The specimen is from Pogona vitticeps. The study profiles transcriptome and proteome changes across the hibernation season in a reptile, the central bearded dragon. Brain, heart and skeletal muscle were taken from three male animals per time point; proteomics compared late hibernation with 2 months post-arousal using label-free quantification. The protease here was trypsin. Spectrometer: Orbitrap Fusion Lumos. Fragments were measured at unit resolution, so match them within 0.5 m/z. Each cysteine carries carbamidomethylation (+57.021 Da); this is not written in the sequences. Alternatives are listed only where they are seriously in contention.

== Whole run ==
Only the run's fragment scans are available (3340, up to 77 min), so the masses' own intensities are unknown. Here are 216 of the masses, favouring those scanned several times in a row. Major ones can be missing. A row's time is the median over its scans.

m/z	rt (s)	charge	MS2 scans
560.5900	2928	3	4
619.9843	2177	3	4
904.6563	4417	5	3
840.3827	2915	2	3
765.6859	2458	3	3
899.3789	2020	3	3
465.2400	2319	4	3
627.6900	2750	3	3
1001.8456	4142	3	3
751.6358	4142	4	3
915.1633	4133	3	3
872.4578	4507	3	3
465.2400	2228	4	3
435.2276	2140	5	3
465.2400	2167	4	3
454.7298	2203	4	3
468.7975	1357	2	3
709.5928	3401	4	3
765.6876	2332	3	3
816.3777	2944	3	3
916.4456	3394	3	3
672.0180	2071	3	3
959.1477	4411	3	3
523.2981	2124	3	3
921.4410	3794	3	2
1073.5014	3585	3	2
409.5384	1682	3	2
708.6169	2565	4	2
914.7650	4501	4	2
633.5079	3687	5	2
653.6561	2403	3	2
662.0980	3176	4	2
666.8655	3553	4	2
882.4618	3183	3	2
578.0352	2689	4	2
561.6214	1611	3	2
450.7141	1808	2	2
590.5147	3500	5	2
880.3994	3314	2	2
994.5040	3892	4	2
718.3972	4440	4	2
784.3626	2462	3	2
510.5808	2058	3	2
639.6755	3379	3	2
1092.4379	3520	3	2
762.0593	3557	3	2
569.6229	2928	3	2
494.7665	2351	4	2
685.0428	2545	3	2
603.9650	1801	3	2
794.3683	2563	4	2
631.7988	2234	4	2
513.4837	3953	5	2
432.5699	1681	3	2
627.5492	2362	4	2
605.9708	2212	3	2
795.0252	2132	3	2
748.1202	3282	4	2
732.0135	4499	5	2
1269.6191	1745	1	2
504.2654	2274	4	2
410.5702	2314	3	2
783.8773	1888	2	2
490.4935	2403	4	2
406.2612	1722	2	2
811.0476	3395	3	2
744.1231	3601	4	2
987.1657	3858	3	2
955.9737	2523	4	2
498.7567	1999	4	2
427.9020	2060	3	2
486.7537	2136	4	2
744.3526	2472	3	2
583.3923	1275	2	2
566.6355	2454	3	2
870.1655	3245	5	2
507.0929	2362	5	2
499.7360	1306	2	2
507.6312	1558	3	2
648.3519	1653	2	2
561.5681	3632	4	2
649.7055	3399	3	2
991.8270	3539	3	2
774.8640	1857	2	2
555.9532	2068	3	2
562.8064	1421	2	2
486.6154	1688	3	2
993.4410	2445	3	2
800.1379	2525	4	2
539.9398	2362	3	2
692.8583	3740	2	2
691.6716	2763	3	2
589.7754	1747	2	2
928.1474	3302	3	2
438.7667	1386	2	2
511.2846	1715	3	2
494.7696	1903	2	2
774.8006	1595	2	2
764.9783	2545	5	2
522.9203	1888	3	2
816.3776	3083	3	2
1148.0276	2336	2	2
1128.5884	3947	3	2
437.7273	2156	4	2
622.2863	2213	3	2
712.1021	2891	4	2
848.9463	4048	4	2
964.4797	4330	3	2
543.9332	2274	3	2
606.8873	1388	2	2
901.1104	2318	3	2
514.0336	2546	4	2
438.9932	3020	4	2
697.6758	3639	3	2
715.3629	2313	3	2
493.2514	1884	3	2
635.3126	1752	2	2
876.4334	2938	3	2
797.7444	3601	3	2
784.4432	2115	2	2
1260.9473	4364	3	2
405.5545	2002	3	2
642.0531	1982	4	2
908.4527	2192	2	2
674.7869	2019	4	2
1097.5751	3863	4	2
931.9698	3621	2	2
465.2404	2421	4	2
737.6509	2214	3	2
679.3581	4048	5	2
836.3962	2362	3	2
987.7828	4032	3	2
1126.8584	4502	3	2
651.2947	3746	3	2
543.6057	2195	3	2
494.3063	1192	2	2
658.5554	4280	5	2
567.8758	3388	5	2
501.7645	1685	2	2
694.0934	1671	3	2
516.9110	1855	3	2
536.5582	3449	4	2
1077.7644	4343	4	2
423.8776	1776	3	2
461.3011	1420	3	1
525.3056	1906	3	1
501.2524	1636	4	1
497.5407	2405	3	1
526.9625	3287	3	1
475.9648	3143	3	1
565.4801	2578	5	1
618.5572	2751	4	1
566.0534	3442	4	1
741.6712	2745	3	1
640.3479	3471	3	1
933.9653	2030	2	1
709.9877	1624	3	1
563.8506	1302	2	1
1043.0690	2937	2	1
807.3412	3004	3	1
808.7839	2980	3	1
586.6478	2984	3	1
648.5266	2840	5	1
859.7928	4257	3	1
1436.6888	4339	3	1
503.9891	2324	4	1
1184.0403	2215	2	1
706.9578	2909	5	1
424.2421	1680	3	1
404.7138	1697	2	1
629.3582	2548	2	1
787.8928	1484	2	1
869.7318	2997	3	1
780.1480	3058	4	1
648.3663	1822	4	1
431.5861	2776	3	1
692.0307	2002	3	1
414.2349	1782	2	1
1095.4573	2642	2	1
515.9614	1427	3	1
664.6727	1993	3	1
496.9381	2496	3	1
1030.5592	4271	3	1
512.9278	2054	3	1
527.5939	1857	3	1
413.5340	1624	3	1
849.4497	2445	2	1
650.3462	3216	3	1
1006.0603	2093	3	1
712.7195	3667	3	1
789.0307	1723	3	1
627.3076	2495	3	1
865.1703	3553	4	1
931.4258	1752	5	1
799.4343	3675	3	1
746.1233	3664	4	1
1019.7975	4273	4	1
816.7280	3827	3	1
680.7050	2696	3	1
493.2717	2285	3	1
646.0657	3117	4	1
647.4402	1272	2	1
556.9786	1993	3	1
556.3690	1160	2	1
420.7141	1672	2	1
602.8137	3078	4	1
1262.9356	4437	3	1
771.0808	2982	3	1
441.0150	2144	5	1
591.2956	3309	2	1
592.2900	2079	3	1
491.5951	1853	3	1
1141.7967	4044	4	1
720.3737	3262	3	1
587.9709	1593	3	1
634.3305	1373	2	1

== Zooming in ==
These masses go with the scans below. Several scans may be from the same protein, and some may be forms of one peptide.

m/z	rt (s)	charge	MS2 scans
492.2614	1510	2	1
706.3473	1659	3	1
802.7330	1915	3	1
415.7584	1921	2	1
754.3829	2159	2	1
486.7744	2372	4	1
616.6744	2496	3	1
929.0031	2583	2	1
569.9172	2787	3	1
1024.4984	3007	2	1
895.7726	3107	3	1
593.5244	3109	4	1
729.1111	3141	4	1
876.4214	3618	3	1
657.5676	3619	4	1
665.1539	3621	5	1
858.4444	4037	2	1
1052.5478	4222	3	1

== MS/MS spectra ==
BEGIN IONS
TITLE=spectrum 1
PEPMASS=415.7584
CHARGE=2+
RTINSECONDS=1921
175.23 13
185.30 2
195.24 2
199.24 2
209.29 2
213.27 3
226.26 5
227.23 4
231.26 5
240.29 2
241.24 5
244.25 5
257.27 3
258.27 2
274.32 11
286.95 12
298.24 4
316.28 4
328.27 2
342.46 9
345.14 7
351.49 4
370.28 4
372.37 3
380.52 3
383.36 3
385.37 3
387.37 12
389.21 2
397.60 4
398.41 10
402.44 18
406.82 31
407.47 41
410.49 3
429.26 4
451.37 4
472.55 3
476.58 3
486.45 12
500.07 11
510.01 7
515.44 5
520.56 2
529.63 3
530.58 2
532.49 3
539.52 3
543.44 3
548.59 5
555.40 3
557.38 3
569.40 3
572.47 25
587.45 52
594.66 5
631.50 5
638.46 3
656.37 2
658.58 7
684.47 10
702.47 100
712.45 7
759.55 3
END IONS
Annotation: no assignments
Sequences that fit: unknown

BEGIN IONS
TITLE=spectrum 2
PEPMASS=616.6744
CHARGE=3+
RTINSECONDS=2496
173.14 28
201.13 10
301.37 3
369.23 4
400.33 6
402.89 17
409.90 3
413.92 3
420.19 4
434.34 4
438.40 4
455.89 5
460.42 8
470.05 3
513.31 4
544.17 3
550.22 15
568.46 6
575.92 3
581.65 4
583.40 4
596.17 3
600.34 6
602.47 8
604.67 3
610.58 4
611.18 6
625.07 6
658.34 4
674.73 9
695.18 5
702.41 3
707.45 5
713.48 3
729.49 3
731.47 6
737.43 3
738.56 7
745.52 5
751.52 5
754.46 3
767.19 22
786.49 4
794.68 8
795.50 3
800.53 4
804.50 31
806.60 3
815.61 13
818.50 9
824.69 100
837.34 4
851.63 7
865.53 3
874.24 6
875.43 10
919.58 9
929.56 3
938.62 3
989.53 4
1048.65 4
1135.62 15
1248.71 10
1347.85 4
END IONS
Annotation: 602.47 [y5], 731.47 [y6 +E], 818.50 [y7 +S], 409.90 [y7++], 919.58 [y8 +T], 460.42 [y8++], 1048.65 [y9 +E], 1135.62 [y10 +S], 568.46 [y10++], 1248.71 [y11 +I], 625.07 [y11++], 1347.85 [y12 +V], 674.73 [y12++], 738.56 [y13++ +K], 767.19 [y14++ +G], 824.69 [y15++ +D], 874.24 [y16++ +V], 201.13 [b2 +TV], 600.34 [b6], 929.56 [b9 +ISE], 745.52 [b14++], 851.63 [b16++ +VL], 729.49 [y13-H2O++], 815.61 [y15-H2O++], 173.14 [a2], 550.22 [y15+++ or b11-H2O++]
Sequences that fit:
  TVDGKVISETSESRVLK: 99%

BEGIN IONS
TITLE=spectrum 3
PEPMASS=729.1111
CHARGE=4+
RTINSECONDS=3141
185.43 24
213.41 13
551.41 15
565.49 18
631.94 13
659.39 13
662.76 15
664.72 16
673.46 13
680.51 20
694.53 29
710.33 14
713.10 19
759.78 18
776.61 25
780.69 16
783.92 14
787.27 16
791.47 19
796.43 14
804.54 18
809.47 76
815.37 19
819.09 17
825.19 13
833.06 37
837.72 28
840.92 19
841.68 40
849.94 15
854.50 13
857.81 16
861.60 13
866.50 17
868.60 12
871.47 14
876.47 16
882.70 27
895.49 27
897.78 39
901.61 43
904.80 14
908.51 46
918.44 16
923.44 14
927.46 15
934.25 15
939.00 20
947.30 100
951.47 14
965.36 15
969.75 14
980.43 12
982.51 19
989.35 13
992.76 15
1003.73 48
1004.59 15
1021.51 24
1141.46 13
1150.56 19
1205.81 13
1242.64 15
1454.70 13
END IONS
Annotation: 565.49 [y5], 694.53 [y6 +E], 809.47 [y7 +D], 908.51 [y8 +V], 1021.51 [y9 +L], 1150.56 [y10 +E], 969.75 [y17++], 1141.46 [y21++], 1205.81 [y22++ +E], 213.41 [b2 +VL], 1454.70 [b13], 776.61 [b14++ +P], 833.06 [b15++ +L], 882.70 [b16++ +V], 947.30 [b17++ +E], 631.94 [b17+++], 1003.73 [b18++ +L], 923.44 [b25+++], 791.47 [y7-H2O], 673.46 [b6-NH3], 185.43 [a2]
Sequences that fit:
  VLYQEGSQANRHAPLVELVDEDSESK: 99%

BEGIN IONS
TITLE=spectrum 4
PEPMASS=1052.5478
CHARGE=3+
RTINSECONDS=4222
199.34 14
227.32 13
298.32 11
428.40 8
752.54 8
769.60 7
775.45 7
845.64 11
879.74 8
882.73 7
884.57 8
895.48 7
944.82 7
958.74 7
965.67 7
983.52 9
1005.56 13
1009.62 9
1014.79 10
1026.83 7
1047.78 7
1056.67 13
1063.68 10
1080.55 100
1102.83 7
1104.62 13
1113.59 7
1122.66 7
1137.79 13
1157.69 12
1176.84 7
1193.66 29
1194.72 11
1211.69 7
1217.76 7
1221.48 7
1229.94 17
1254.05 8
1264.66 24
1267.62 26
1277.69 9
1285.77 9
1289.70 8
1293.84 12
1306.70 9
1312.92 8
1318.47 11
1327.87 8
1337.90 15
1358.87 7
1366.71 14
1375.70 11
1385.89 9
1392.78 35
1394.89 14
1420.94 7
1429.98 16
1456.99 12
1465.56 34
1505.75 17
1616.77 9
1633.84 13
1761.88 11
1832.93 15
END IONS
Annotation: 983.52 [y8], 1080.55 [y9 +P], 1193.66 [y10 +I], 1264.66 [y11 +A], 1392.78 [y12 +Q], 1505.75 [y13 +L], 1633.84 [y14 +Q], 1761.88 [y15 +K], 1832.93 [y16 +A], 1137.79 [y20++], 1229.94 [y22++ +AL], 1293.84 [y23++ +Q], 1429.98 [y26++ +ANS], 1465.56 [y27++ +A], 227.32 [b2 +II], 298.32 [b3 +A], 769.60 [b8], 1394.89 [b14], 1375.70 [y12-NH3], 1420.94 [y26-H2O++], 752.54 [b8-NH3], 1306.70 [b13-NH3], 199.34 [a2], 1194.72 [y10 13C]
Sequences that fit:
  IIAANSQALAEQIAKQLQAIPYQRDDATD: 99%

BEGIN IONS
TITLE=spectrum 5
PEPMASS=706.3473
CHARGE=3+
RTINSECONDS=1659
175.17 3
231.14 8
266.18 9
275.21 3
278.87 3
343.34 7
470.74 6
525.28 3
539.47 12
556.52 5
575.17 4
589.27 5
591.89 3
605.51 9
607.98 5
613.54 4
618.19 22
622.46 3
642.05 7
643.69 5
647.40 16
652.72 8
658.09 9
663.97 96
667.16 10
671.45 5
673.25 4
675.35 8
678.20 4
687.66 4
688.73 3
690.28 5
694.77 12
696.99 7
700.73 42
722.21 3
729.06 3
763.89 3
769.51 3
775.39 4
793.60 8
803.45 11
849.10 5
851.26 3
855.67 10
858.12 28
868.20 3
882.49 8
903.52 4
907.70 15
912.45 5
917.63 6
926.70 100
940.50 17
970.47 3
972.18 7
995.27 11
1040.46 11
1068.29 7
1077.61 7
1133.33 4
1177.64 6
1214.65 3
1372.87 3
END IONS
Annotation: 175.17 [y1 +R], 675.35 [y5], 803.45 [y6 +K], 940.50 [y7 +H], 470.74 [y7++], 1077.61 [y8 +H], 539.47 [y8++], 1214.65 [y9 +H], 607.98 [y9++], 729.06 [y11++ +EI], 793.60 [y12++ +E], 858.12 [y13++ +E], 926.70 [y14++ +H], 618.19 [y14+++], 995.27 [y15++ +H], 663.97 [y15+++], 266.18 [b2 +KH], 903.52 [b7], 1040.46 [b8 +H], 1177.64 [b9 +H], 589.27 [b9++], 658.09 [b10++ +H], 907.70 [b14++], 605.51 [b14+++], 972.18 [b15++ +E], 700.73 [precursor-H2O+++]
Sequences that fit:
  KHHEEEIHHHKEEIER: 99%

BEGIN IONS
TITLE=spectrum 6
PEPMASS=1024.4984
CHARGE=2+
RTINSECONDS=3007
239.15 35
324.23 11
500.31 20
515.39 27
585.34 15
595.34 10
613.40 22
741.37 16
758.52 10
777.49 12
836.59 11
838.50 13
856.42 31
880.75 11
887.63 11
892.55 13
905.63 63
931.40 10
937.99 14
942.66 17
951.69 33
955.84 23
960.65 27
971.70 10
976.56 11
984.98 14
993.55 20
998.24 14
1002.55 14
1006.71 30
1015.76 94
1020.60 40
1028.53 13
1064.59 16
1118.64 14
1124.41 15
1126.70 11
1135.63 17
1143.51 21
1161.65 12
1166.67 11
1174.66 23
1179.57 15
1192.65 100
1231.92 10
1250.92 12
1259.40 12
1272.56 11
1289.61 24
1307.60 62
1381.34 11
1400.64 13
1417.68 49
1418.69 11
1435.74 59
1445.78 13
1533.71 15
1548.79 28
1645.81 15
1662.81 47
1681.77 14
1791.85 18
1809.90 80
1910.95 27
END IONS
Annotation: 515.39 [y4], 758.52 [y6 +QD], 1020.60 [y8 +DF], 1135.63 [y9 +D], 1192.65 [y10 +G], 1307.60 [y11 +D], 1435.74 [y12 +Q], 1548.79 [y13 +I], 1662.81 [y14 +N], 1809.90 [y15 +F], 1910.95 [y16 +T], 239.15 [b2 +HT], 500.31 [b4 +FN], 741.37 [b6 +IQ], 856.42 [b7 +D], 1028.53 [b9 +GD], 1143.51 [b10 +D], 1533.71 [b13 +FQD], 951.69 [b16++ +RVL], 887.63 [y7-H2O], 1002.55 [y8-H2O], 1118.64 [y9-NH3], 1174.66 [y10-H2O], 1289.61 [y11-H2O], 1645.81 [y14-NH3], 1791.85 [y15-H2O], 595.34 [b5-H2O], 838.50 [b7-H2O], 1272.56 [b11-H2O], 1400.64 [b12-H2O], 585.34 [a5], 613.40 [b5 or y5-NH3], 905.63 [y7 or y15++], 1015.76 [precursor-H2O++]
Sequences that fit:
  HTFNIQDGDDFQDRVLK: 99%

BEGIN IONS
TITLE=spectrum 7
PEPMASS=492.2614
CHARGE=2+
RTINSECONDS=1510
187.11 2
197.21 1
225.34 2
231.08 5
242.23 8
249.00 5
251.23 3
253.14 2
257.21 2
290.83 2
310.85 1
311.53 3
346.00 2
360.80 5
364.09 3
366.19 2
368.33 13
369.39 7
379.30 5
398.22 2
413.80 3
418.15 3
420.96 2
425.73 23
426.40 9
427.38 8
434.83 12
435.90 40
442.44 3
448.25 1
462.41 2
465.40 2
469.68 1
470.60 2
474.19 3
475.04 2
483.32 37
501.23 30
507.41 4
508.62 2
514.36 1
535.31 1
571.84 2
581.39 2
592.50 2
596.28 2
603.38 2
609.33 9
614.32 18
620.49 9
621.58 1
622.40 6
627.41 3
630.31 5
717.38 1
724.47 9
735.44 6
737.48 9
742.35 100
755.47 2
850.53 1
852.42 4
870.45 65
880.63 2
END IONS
Annotation: 249.00 [y2 +DD], 364.09 [y3 +D], 501.23 [y4 +H], 251.23 [y4++], 614.32 [y5 +L], 742.35 [y6 +K], 870.45 [y7 +K], 435.90 [y7++], 242.23 [b2 +IK], 620.49 [b5 +KLH], 735.44 [b6 +D], 368.33 [b6++], 850.53 [b7 +D], 425.73 [b7++], 231.08 [y2-H2O], 852.42 [y7-H2O], 465.40 [b4-H2O], 592.50 [a5], 483.32 [precursor-H2O++], 621.58 [b5 13C]
Sequences that fit:
  IKKLHDDD: 99%

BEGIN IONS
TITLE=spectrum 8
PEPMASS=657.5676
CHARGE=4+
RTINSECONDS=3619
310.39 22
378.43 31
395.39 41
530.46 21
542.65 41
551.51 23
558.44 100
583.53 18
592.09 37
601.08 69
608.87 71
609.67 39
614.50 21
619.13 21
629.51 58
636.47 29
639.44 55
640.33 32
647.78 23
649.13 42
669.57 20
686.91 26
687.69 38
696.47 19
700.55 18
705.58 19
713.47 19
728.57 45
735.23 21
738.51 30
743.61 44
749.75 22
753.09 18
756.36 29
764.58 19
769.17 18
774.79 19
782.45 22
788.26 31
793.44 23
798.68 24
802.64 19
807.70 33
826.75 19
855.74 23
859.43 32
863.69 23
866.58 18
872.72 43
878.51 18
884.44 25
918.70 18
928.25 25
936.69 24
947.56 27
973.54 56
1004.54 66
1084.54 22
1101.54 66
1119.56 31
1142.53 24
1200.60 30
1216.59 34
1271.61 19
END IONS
Annotation: 542.65 [y4], 629.51 [y5 +S], 728.57 [y6 +V], 859.43 [y7 +M], 973.54 [y8 +N], 1101.54 [y9 +Q], 551.51 [y9++], 1200.60 [y10 +V], 601.08 [y10++], 1271.61 [y11 +A], 636.47 [y11++], 686.91 [y12++ +T], 743.61 [y13++ +L], 872.72 [y15++ +EE], 936.69 [y16++ +Q], 395.39 [b4], 558.44 [b5 +Y], 756.36 [b7 +PT], 884.44 [b8 +Q], 1142.53 [b10 +EE], 1084.54 [y9-NH3], 863.69 [y15-H2O++], 738.51 [b7-H2O], 866.58 [b8-H2O], 705.58 [b13-H2O++], 530.46 [a5]
Sequences that fit:
  HSAVYPTQEELTAVQNMVSHTER: 99%

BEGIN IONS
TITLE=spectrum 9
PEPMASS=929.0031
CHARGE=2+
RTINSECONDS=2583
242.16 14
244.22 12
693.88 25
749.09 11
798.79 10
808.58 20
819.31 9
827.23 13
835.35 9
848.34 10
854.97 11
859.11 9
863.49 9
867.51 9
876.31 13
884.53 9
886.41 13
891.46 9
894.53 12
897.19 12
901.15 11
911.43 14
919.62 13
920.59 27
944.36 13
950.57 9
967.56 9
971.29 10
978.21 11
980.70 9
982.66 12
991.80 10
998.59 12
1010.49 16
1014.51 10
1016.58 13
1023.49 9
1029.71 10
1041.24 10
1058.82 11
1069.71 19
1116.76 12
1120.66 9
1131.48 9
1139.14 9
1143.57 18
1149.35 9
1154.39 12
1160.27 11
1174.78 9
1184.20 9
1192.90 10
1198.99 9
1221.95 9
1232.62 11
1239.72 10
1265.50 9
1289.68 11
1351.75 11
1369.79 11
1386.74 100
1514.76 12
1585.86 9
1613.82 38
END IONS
Annotation: 244.22 [y2 +PK], 884.53 [y8], 998.59 [y9 +N], 1069.71 [y10 +A], 1232.62 [y11 +Y], 1289.68 [y12 +G], 1386.74 [y13 +P], 693.88 [y13++], 1514.76 [y14 +Q], 808.58 [y15++ +T], 242.16 [b2 +IQ], 1613.82 [b15], 867.51 [y8-NH3], 1585.86 [a15]
Sequences that fit:
  IQTQPGYANTLRQAAPK: 99%

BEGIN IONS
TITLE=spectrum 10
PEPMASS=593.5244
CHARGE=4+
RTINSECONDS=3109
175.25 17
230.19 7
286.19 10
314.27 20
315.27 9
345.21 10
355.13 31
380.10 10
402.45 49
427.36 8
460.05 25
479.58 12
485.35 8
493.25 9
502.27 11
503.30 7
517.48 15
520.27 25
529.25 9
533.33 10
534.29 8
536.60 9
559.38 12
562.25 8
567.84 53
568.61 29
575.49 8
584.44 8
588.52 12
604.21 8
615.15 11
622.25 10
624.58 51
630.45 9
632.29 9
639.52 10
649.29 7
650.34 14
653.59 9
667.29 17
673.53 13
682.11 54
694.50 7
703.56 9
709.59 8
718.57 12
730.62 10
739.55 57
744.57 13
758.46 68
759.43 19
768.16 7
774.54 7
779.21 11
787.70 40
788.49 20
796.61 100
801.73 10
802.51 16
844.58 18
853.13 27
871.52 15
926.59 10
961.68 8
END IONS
Annotation: 402.45 [y6++], 460.05 [y7++ +D], 567.84 [y9++ +TD], 624.58 [y10++ +I], 682.11 [y11++ +D], 739.55 [y12++ +D], 796.61 [y13++ +N], 853.13 [y14++ +I], 926.59 [y15++ +F], 520.27 [b5], 667.29 [b6 +F], 787.70 [y13-H2O++], 502.27 [b5-H2O], 649.29 [b6-H2O], 650.34 [b6-NH3], 718.57 [b13-H2O++], 175.25 [y1 or b2], 517.48 [y8++ or y4-NH3]
Sequences that fit:
  SSCNAFINDDITDDIRCAKR: 99%

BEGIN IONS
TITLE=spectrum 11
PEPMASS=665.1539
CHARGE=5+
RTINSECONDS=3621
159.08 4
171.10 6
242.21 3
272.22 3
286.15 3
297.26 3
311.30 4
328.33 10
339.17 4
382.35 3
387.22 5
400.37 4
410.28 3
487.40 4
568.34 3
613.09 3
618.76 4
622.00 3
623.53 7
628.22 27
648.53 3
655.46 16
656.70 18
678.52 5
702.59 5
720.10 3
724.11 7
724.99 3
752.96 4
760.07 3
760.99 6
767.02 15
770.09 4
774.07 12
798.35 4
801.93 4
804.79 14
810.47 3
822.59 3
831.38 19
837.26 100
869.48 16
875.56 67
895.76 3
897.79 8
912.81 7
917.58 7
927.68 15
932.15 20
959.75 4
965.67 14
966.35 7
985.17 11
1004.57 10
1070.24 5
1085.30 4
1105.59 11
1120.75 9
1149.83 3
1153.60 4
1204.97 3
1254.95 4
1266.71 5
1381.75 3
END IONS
Annotation: 487.40 [y4], 655.46 [y6 +PA], 328.33 [y6++], 917.58 [y8 +FD], 1004.57 [y9 +S], 1105.59 [y10 +T], 622.00 [y11++ +H], 678.52 [y12++ +L], 1085.30 [y19++], 1149.83 [y20++ +E], 767.02 [y20+++], 804.79 [y21+++ +L], 1254.95 [y22++ +P], 837.26 [y22+++], 932.15 [y25+++ +GID], 965.67 [y26+++ +T], 171.10 [b2 +LG], 242.21 [b3 +A], 1153.60 [b12], 410.28 [b5-H2O], 568.34 [b7-H2O], 869.48 [y23-H2O+++ or y23-NH3+++]
Sequences that fit:
  LGASVTGIDPLEENIRTAELHTSFDPALAKR: 99%

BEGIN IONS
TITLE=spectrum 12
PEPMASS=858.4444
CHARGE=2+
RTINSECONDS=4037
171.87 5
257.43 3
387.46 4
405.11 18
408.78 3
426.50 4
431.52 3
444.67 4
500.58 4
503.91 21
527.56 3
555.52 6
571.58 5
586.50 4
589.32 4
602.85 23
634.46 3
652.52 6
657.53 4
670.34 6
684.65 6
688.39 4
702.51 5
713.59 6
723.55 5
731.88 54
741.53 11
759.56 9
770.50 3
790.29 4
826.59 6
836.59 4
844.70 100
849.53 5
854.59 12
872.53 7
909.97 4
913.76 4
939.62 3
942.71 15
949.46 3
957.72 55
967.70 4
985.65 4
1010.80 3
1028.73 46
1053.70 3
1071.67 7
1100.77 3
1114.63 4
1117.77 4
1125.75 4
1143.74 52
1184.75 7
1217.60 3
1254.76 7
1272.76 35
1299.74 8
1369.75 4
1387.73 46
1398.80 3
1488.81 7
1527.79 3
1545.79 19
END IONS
Annotation: 731.88 [y6], 844.70 [y7 +I], 957.72 [y8 +I], 1028.73 [y9 +A], 1143.74 [y10 +D], 1272.76 [y11 +E], 1387.73 [y12 +D], 1488.81 [y13 +T], 1545.79 [y14 +G], 688.39 [b7], 759.56 [b8 +A], 872.53 [b9 +I], 985.65 [b10 +I], 1114.63 [b11 +E], 387.46 [y3-NH3], 713.59 [y6-H2O], 826.59 [y7-H2O], 939.62 [y8-H2O], 1010.80 [y9-H2O], 1125.75 [y10-H2O], 1254.76 [y11-H2O], 1369.75 [y12-H2O], 1527.79 [y14-H2O], 426.50 [b5-H2O], 555.52 [b6-H2O], 670.34 [b7-H2O], 741.53 [b8-H2O], 854.59 [b9-H2O], 967.70 [b10-H2O], 849.53 [precursor-H2O++]
Sequences that fit:
  GLGTDEDAIIEVVTQR: 99%

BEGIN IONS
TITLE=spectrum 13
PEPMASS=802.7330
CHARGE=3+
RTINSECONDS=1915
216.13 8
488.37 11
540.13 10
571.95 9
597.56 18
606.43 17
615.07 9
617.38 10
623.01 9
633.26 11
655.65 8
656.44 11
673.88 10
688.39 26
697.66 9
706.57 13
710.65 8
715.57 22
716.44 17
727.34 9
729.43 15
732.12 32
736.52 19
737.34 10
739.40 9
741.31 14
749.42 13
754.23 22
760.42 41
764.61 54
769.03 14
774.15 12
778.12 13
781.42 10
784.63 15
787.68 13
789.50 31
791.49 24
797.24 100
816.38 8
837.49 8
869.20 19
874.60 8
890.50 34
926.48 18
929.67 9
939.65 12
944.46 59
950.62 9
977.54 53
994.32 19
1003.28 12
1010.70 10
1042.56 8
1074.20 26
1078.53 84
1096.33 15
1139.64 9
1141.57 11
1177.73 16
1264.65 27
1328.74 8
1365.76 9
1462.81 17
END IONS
Annotation: 488.37 [y5], 617.38 [y6 +E], 688.39 [y7 +A], 789.50 [y8 +T], 890.50 [y9 +T], 977.54 [y10 +S], 1078.53 [y11 +T], 1177.73 [y12 +V], 1264.65 [y13 +S], 633.26 [y13++], 1365.76 [y14 +T], 1462.81 [y15 +P], 732.12 [y15++], 939.65 [y19++], 1096.33 [y22++ +NAK], 216.13 [b2 +SQ], 729.43 [b7], 816.38 [b8 +S], 944.46 [b9 +Q], 571.95 [b11++ +PT], 1328.74 [b13 +SV], 715.57 [b14++ +T], 926.48 [b9-H2O], 606.43 [b12-H2O++], 655.65 [b13-H2O++], 706.57 [b14-H2O++]
Sequences that fit:
  SQNAKEASQPTSVTSTTAEAGGKR: 99%

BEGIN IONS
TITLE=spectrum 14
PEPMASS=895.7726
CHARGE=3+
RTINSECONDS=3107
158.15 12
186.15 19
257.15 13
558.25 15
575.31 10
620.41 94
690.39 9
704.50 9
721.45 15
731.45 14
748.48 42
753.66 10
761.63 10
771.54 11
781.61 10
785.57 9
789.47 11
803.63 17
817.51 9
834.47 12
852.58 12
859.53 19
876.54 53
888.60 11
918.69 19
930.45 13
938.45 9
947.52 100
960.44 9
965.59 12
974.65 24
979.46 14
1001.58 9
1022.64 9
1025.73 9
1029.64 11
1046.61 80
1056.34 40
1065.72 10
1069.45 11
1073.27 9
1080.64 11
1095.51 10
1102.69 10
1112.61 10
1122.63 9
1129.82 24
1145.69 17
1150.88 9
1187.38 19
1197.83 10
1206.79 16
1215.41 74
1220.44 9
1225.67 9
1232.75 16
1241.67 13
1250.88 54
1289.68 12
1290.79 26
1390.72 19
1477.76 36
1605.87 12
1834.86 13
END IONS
Annotation: 620.41 [y6], 748.48 [y7 +Q], 876.54 [y8 +Q], 947.52 [y9 +A], 1046.61 [y10 +V], 1145.69 [y11 +V], 1232.75 [y12 +S], 1289.68 [y13 +G], 1390.72 [y14 +T], 1477.76 [y15 +S], 1605.87 [y16 +K], 803.63 [y16++], 1834.86 [y18 +ND], 974.65 [y19++ +I], 1056.34 [y20++ +Y], 704.50 [y20+++], 1129.82 [y21++ +F], 753.66 [y21+++], 1215.41 [y23++ +GN], 1250.88 [y24++ +A], 186.15 [b2 +NA], 257.15 [b3 +A], 575.31 [b6 +GNF], 1080.64 [b10], 731.45 [y7-NH3], 859.53 [y8-NH3], 930.45 [y9-NH3], 1029.64 [y10-NH3], 1241.67 [y24-H2O++], 558.25 [b6-NH3], 721.45 [b7-NH3], 1073.27 [b21-H2O++], 158.15 [a2 or y1-NH3], 834.47 [b8-NH3 or y24+++], 965.59 [b9 or y19-H2O++]
Sequences that fit:
  NAAGNFYINDKSTGSVVAQQPFGGSR: 99%

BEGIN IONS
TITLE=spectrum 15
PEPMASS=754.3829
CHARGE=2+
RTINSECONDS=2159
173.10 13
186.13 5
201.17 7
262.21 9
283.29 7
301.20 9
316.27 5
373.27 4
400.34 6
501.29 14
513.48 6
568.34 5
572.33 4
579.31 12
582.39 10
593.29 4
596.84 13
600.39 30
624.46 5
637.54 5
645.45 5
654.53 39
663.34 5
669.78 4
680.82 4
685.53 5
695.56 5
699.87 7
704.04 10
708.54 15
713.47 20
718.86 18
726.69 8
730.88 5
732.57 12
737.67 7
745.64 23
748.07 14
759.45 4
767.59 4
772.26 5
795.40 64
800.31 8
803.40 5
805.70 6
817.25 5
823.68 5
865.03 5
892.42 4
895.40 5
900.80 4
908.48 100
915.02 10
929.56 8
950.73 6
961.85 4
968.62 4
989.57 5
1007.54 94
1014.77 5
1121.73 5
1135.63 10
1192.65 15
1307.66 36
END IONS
Against scan 2, the neutral mass is about 340.25 Da lighter. Recurring here: that scan's b2, b6 and b9. Moved by the same mass: scan 2's y5 to 262.21 (y2 here), y8 to 579.31 (y5 here), y9 to 708.54 (y6 here), y10 to 795.40 (y7 here), y11 to 908.48 (y8 here).
Annotation: 262.21 [y2 +SR], 579.31 [y5 +TSE], 708.54 [y6 +E], 795.40 [y7 +S], 908.48 [y8 +I], 1007.54 [y9 +V], 1135.63 [y10 +K], 568.34 [y10++], 1192.65 [y11 +G], 596.84 [y11++], 1307.66 [y12 +D], 654.53 [y12++], 704.04 [y13++ +V], 201.17 [b2 +TV], 316.27 [b3 +D], 501.29 [b5 +GK], 600.39 [b6 +V], 713.47 [b7 +I], 929.56 [b9 +SE], 989.57 [y9-H2O], 582.39 [b6-H2O], 173.10 [a2], 572.33 [a6], 685.53 [a7], 745.64 [precursor-H2O++]
Sequences that fit:
  TVDGKVISETSESR: 99%

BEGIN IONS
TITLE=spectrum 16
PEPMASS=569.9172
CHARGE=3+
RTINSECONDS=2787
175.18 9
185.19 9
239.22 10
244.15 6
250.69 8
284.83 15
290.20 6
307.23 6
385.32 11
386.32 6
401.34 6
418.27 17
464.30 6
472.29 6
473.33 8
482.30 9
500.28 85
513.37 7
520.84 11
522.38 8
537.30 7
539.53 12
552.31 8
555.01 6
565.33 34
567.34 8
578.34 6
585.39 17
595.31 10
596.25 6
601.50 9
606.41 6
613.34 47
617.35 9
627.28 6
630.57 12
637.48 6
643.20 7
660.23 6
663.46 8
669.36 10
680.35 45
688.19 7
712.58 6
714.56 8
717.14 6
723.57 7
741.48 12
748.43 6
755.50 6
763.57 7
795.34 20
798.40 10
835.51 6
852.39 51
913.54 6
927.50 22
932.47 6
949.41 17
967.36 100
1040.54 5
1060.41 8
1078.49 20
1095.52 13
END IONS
Against scan 6, the neutral mass is about 340.25 Da lighter. The peaks in common include scan 6's b2, b4 and b6. Moved by the same mass: that scan's y4 to 175.18 (y1 here), y6 to 418.27 (y3 here), y8 to 680.35 (y5 here), y9 to 795.34 (y6 here), y10 to 852.39 (y7 here).
Annotation: 175.18 [y1 +R], 290.20 [y2 +D], 418.27 [y3 +Q], 565.33 [y4 +F], 680.35 [y5 +D], 795.34 [y6 +D], 852.39 [y7 +G], 967.36 [y8 +D], 1095.52 [y9 +Q], 239.22 [b2 +HT], 500.28 [b4 +FN], 250.69 [b4++], 613.34 [b5 +I], 307.23 [b5++], 741.48 [b6 +Q], 913.54 [b8 +DG], 949.41 [y8-H2O], 1078.49 [y9-NH3], 482.30 [b4-H2O], 595.31 [b5-H2O], 472.29 [a4], 585.39 [a5]
Sequences that fit:
  HTFNIQDGDDFQDR: 99%

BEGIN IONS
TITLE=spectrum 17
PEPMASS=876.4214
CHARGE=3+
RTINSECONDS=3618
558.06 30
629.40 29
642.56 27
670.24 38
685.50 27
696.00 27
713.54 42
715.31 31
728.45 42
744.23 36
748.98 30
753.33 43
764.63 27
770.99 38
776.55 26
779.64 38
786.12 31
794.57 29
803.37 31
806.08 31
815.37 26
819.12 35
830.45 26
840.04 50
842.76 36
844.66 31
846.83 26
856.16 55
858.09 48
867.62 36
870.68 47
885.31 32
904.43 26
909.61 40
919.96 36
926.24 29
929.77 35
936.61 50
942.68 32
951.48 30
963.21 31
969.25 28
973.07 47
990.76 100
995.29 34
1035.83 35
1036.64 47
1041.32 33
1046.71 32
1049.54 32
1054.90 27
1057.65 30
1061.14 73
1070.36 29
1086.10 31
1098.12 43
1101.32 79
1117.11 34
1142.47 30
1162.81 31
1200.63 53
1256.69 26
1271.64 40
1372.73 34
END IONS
Same neutral mass as scan 8, in a different charge state and at about the same time. The peaks in common include scan 8's b5, b10, y5, y6, y9, y10, y11 and y16++.
Annotation: 629.40 [y5], 728.45 [y6 +V], 1101.32 [y9 +QNM], 1200.63 [y10 +V], 1271.64 [y11 +A], 1372.73 [y12 +T], 936.61 [y16++], 1035.83 [y18++ +PT], 1117.11 [y19++ +Y], 558.06 [b5], 1142.47 [b10], 885.31 [b16++], 1162.81 [b21++], 870.68 [precursor-H2O+++]
Sequences that fit:
  HSAVYPTQEELTAVQNMVSHTER: 99%

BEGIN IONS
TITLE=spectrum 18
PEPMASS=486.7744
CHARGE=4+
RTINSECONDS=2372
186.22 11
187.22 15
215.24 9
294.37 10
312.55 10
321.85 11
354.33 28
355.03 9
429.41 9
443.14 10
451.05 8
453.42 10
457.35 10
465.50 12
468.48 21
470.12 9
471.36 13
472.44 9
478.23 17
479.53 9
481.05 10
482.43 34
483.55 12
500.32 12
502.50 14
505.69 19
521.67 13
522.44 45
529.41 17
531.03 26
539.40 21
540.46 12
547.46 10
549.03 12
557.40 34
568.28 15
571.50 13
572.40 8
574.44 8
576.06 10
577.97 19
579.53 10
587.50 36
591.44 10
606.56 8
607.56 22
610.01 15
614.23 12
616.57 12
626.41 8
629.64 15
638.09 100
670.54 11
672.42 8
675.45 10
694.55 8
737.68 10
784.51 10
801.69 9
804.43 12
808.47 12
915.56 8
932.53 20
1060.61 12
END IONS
Annotation: 547.46 [y5], 675.45 [y6 +K], 804.43 [y7 +E], 932.53 [y8 +Q], 1060.61 [y9 +Q], 531.03 [y9++], 587.50 [y10++ +L], 638.09 [y11++ +T], 694.55 [y12++ +I], 557.40 [b5], 670.54 [b6 +I], 443.14 [b8++ +TL], 186.22 [a2], 915.56 [y16++ or y8-NH3], 482.43 [precursor-H2O++++]
Sequences that fit:
  NVKQSITLQQEKESIAK: 99%

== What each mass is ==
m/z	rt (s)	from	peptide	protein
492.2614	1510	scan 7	IKKLHDDD	ATP5IF1
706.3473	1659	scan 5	KHHEEEIHHHKEEIER	ATP5IF1
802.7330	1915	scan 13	SQNAKEASQPTSVTSTTAEAGGKR	PKP2
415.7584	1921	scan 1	unlabelled	-
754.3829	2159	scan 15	TVDGKVISETSESR	KRT18 (or a close relative)
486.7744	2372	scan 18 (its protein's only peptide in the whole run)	NVKQSITLQQEKESIAK	ATP5PB (rests on one peptide)
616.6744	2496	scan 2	TVDGKVISETSESRVLK	KRT18 (or a close relative)
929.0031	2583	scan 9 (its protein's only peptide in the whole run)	IQTQPGYANTLRQAAPK	SLC25A3 (rests on one peptide)
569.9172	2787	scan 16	HTFNIQDGDDFQDR	TXN2
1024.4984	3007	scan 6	HTFNIQDGDDFQDRVLK	TXN2
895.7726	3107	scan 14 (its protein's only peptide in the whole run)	NAAGNFYINDKSTGSVVAQQPFGGSR	ALDH4A1 (rests on one peptide)
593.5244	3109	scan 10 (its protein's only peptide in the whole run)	SSCNAFINDDITDDIRCAKR	Lysozyme C, milk isozyme-like (A0ABM5FPR7) (rests on one peptide)
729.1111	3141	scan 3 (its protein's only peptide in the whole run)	VLYQEGSQANRHAPLVELVDEDSESK	MCCC1 (rests on one peptide)
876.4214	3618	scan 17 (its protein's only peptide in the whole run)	HSAVYPTQEELTAVQNMVSHTER	ILF3 (rests on one peptide)
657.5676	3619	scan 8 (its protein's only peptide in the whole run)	HSAVYPTQEELTAVQNMVSHTER	ILF3 (rests on one peptide)
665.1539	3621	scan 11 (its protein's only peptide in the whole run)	LGASVTGIDPLEENIRTAELHTSFDPALAKR	COQ3 (rests on one peptide)
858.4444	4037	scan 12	GLGTDEDAIIEVVTQR	ANXA6
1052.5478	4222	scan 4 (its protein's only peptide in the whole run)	IIAANSQALAEQIAKQLQAIPYQRDDATD	IMPA1 (rests on one peptide)

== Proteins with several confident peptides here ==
- Scans 2 and 15: 2 peptides of Keratin, type I cytoskeletal 18 (KRT18, A0A6J0SL64). These scans cover residues 420-436 of its 437 residues.
- Scans 5 and 7: 2 peptides of ATPase inhibitor, mitochondrial (ATP5IF1, A0A6J0V3U2). These scans cover residues 72-87 and 99-106 of its 106 residues.
- Scans 6 and 16: 2 peptides of Thioredoxin, mitochondrial isoform X1 (TXN2, A0ABM5GEU5). These scans cover residues 78-94 of its 185 residues.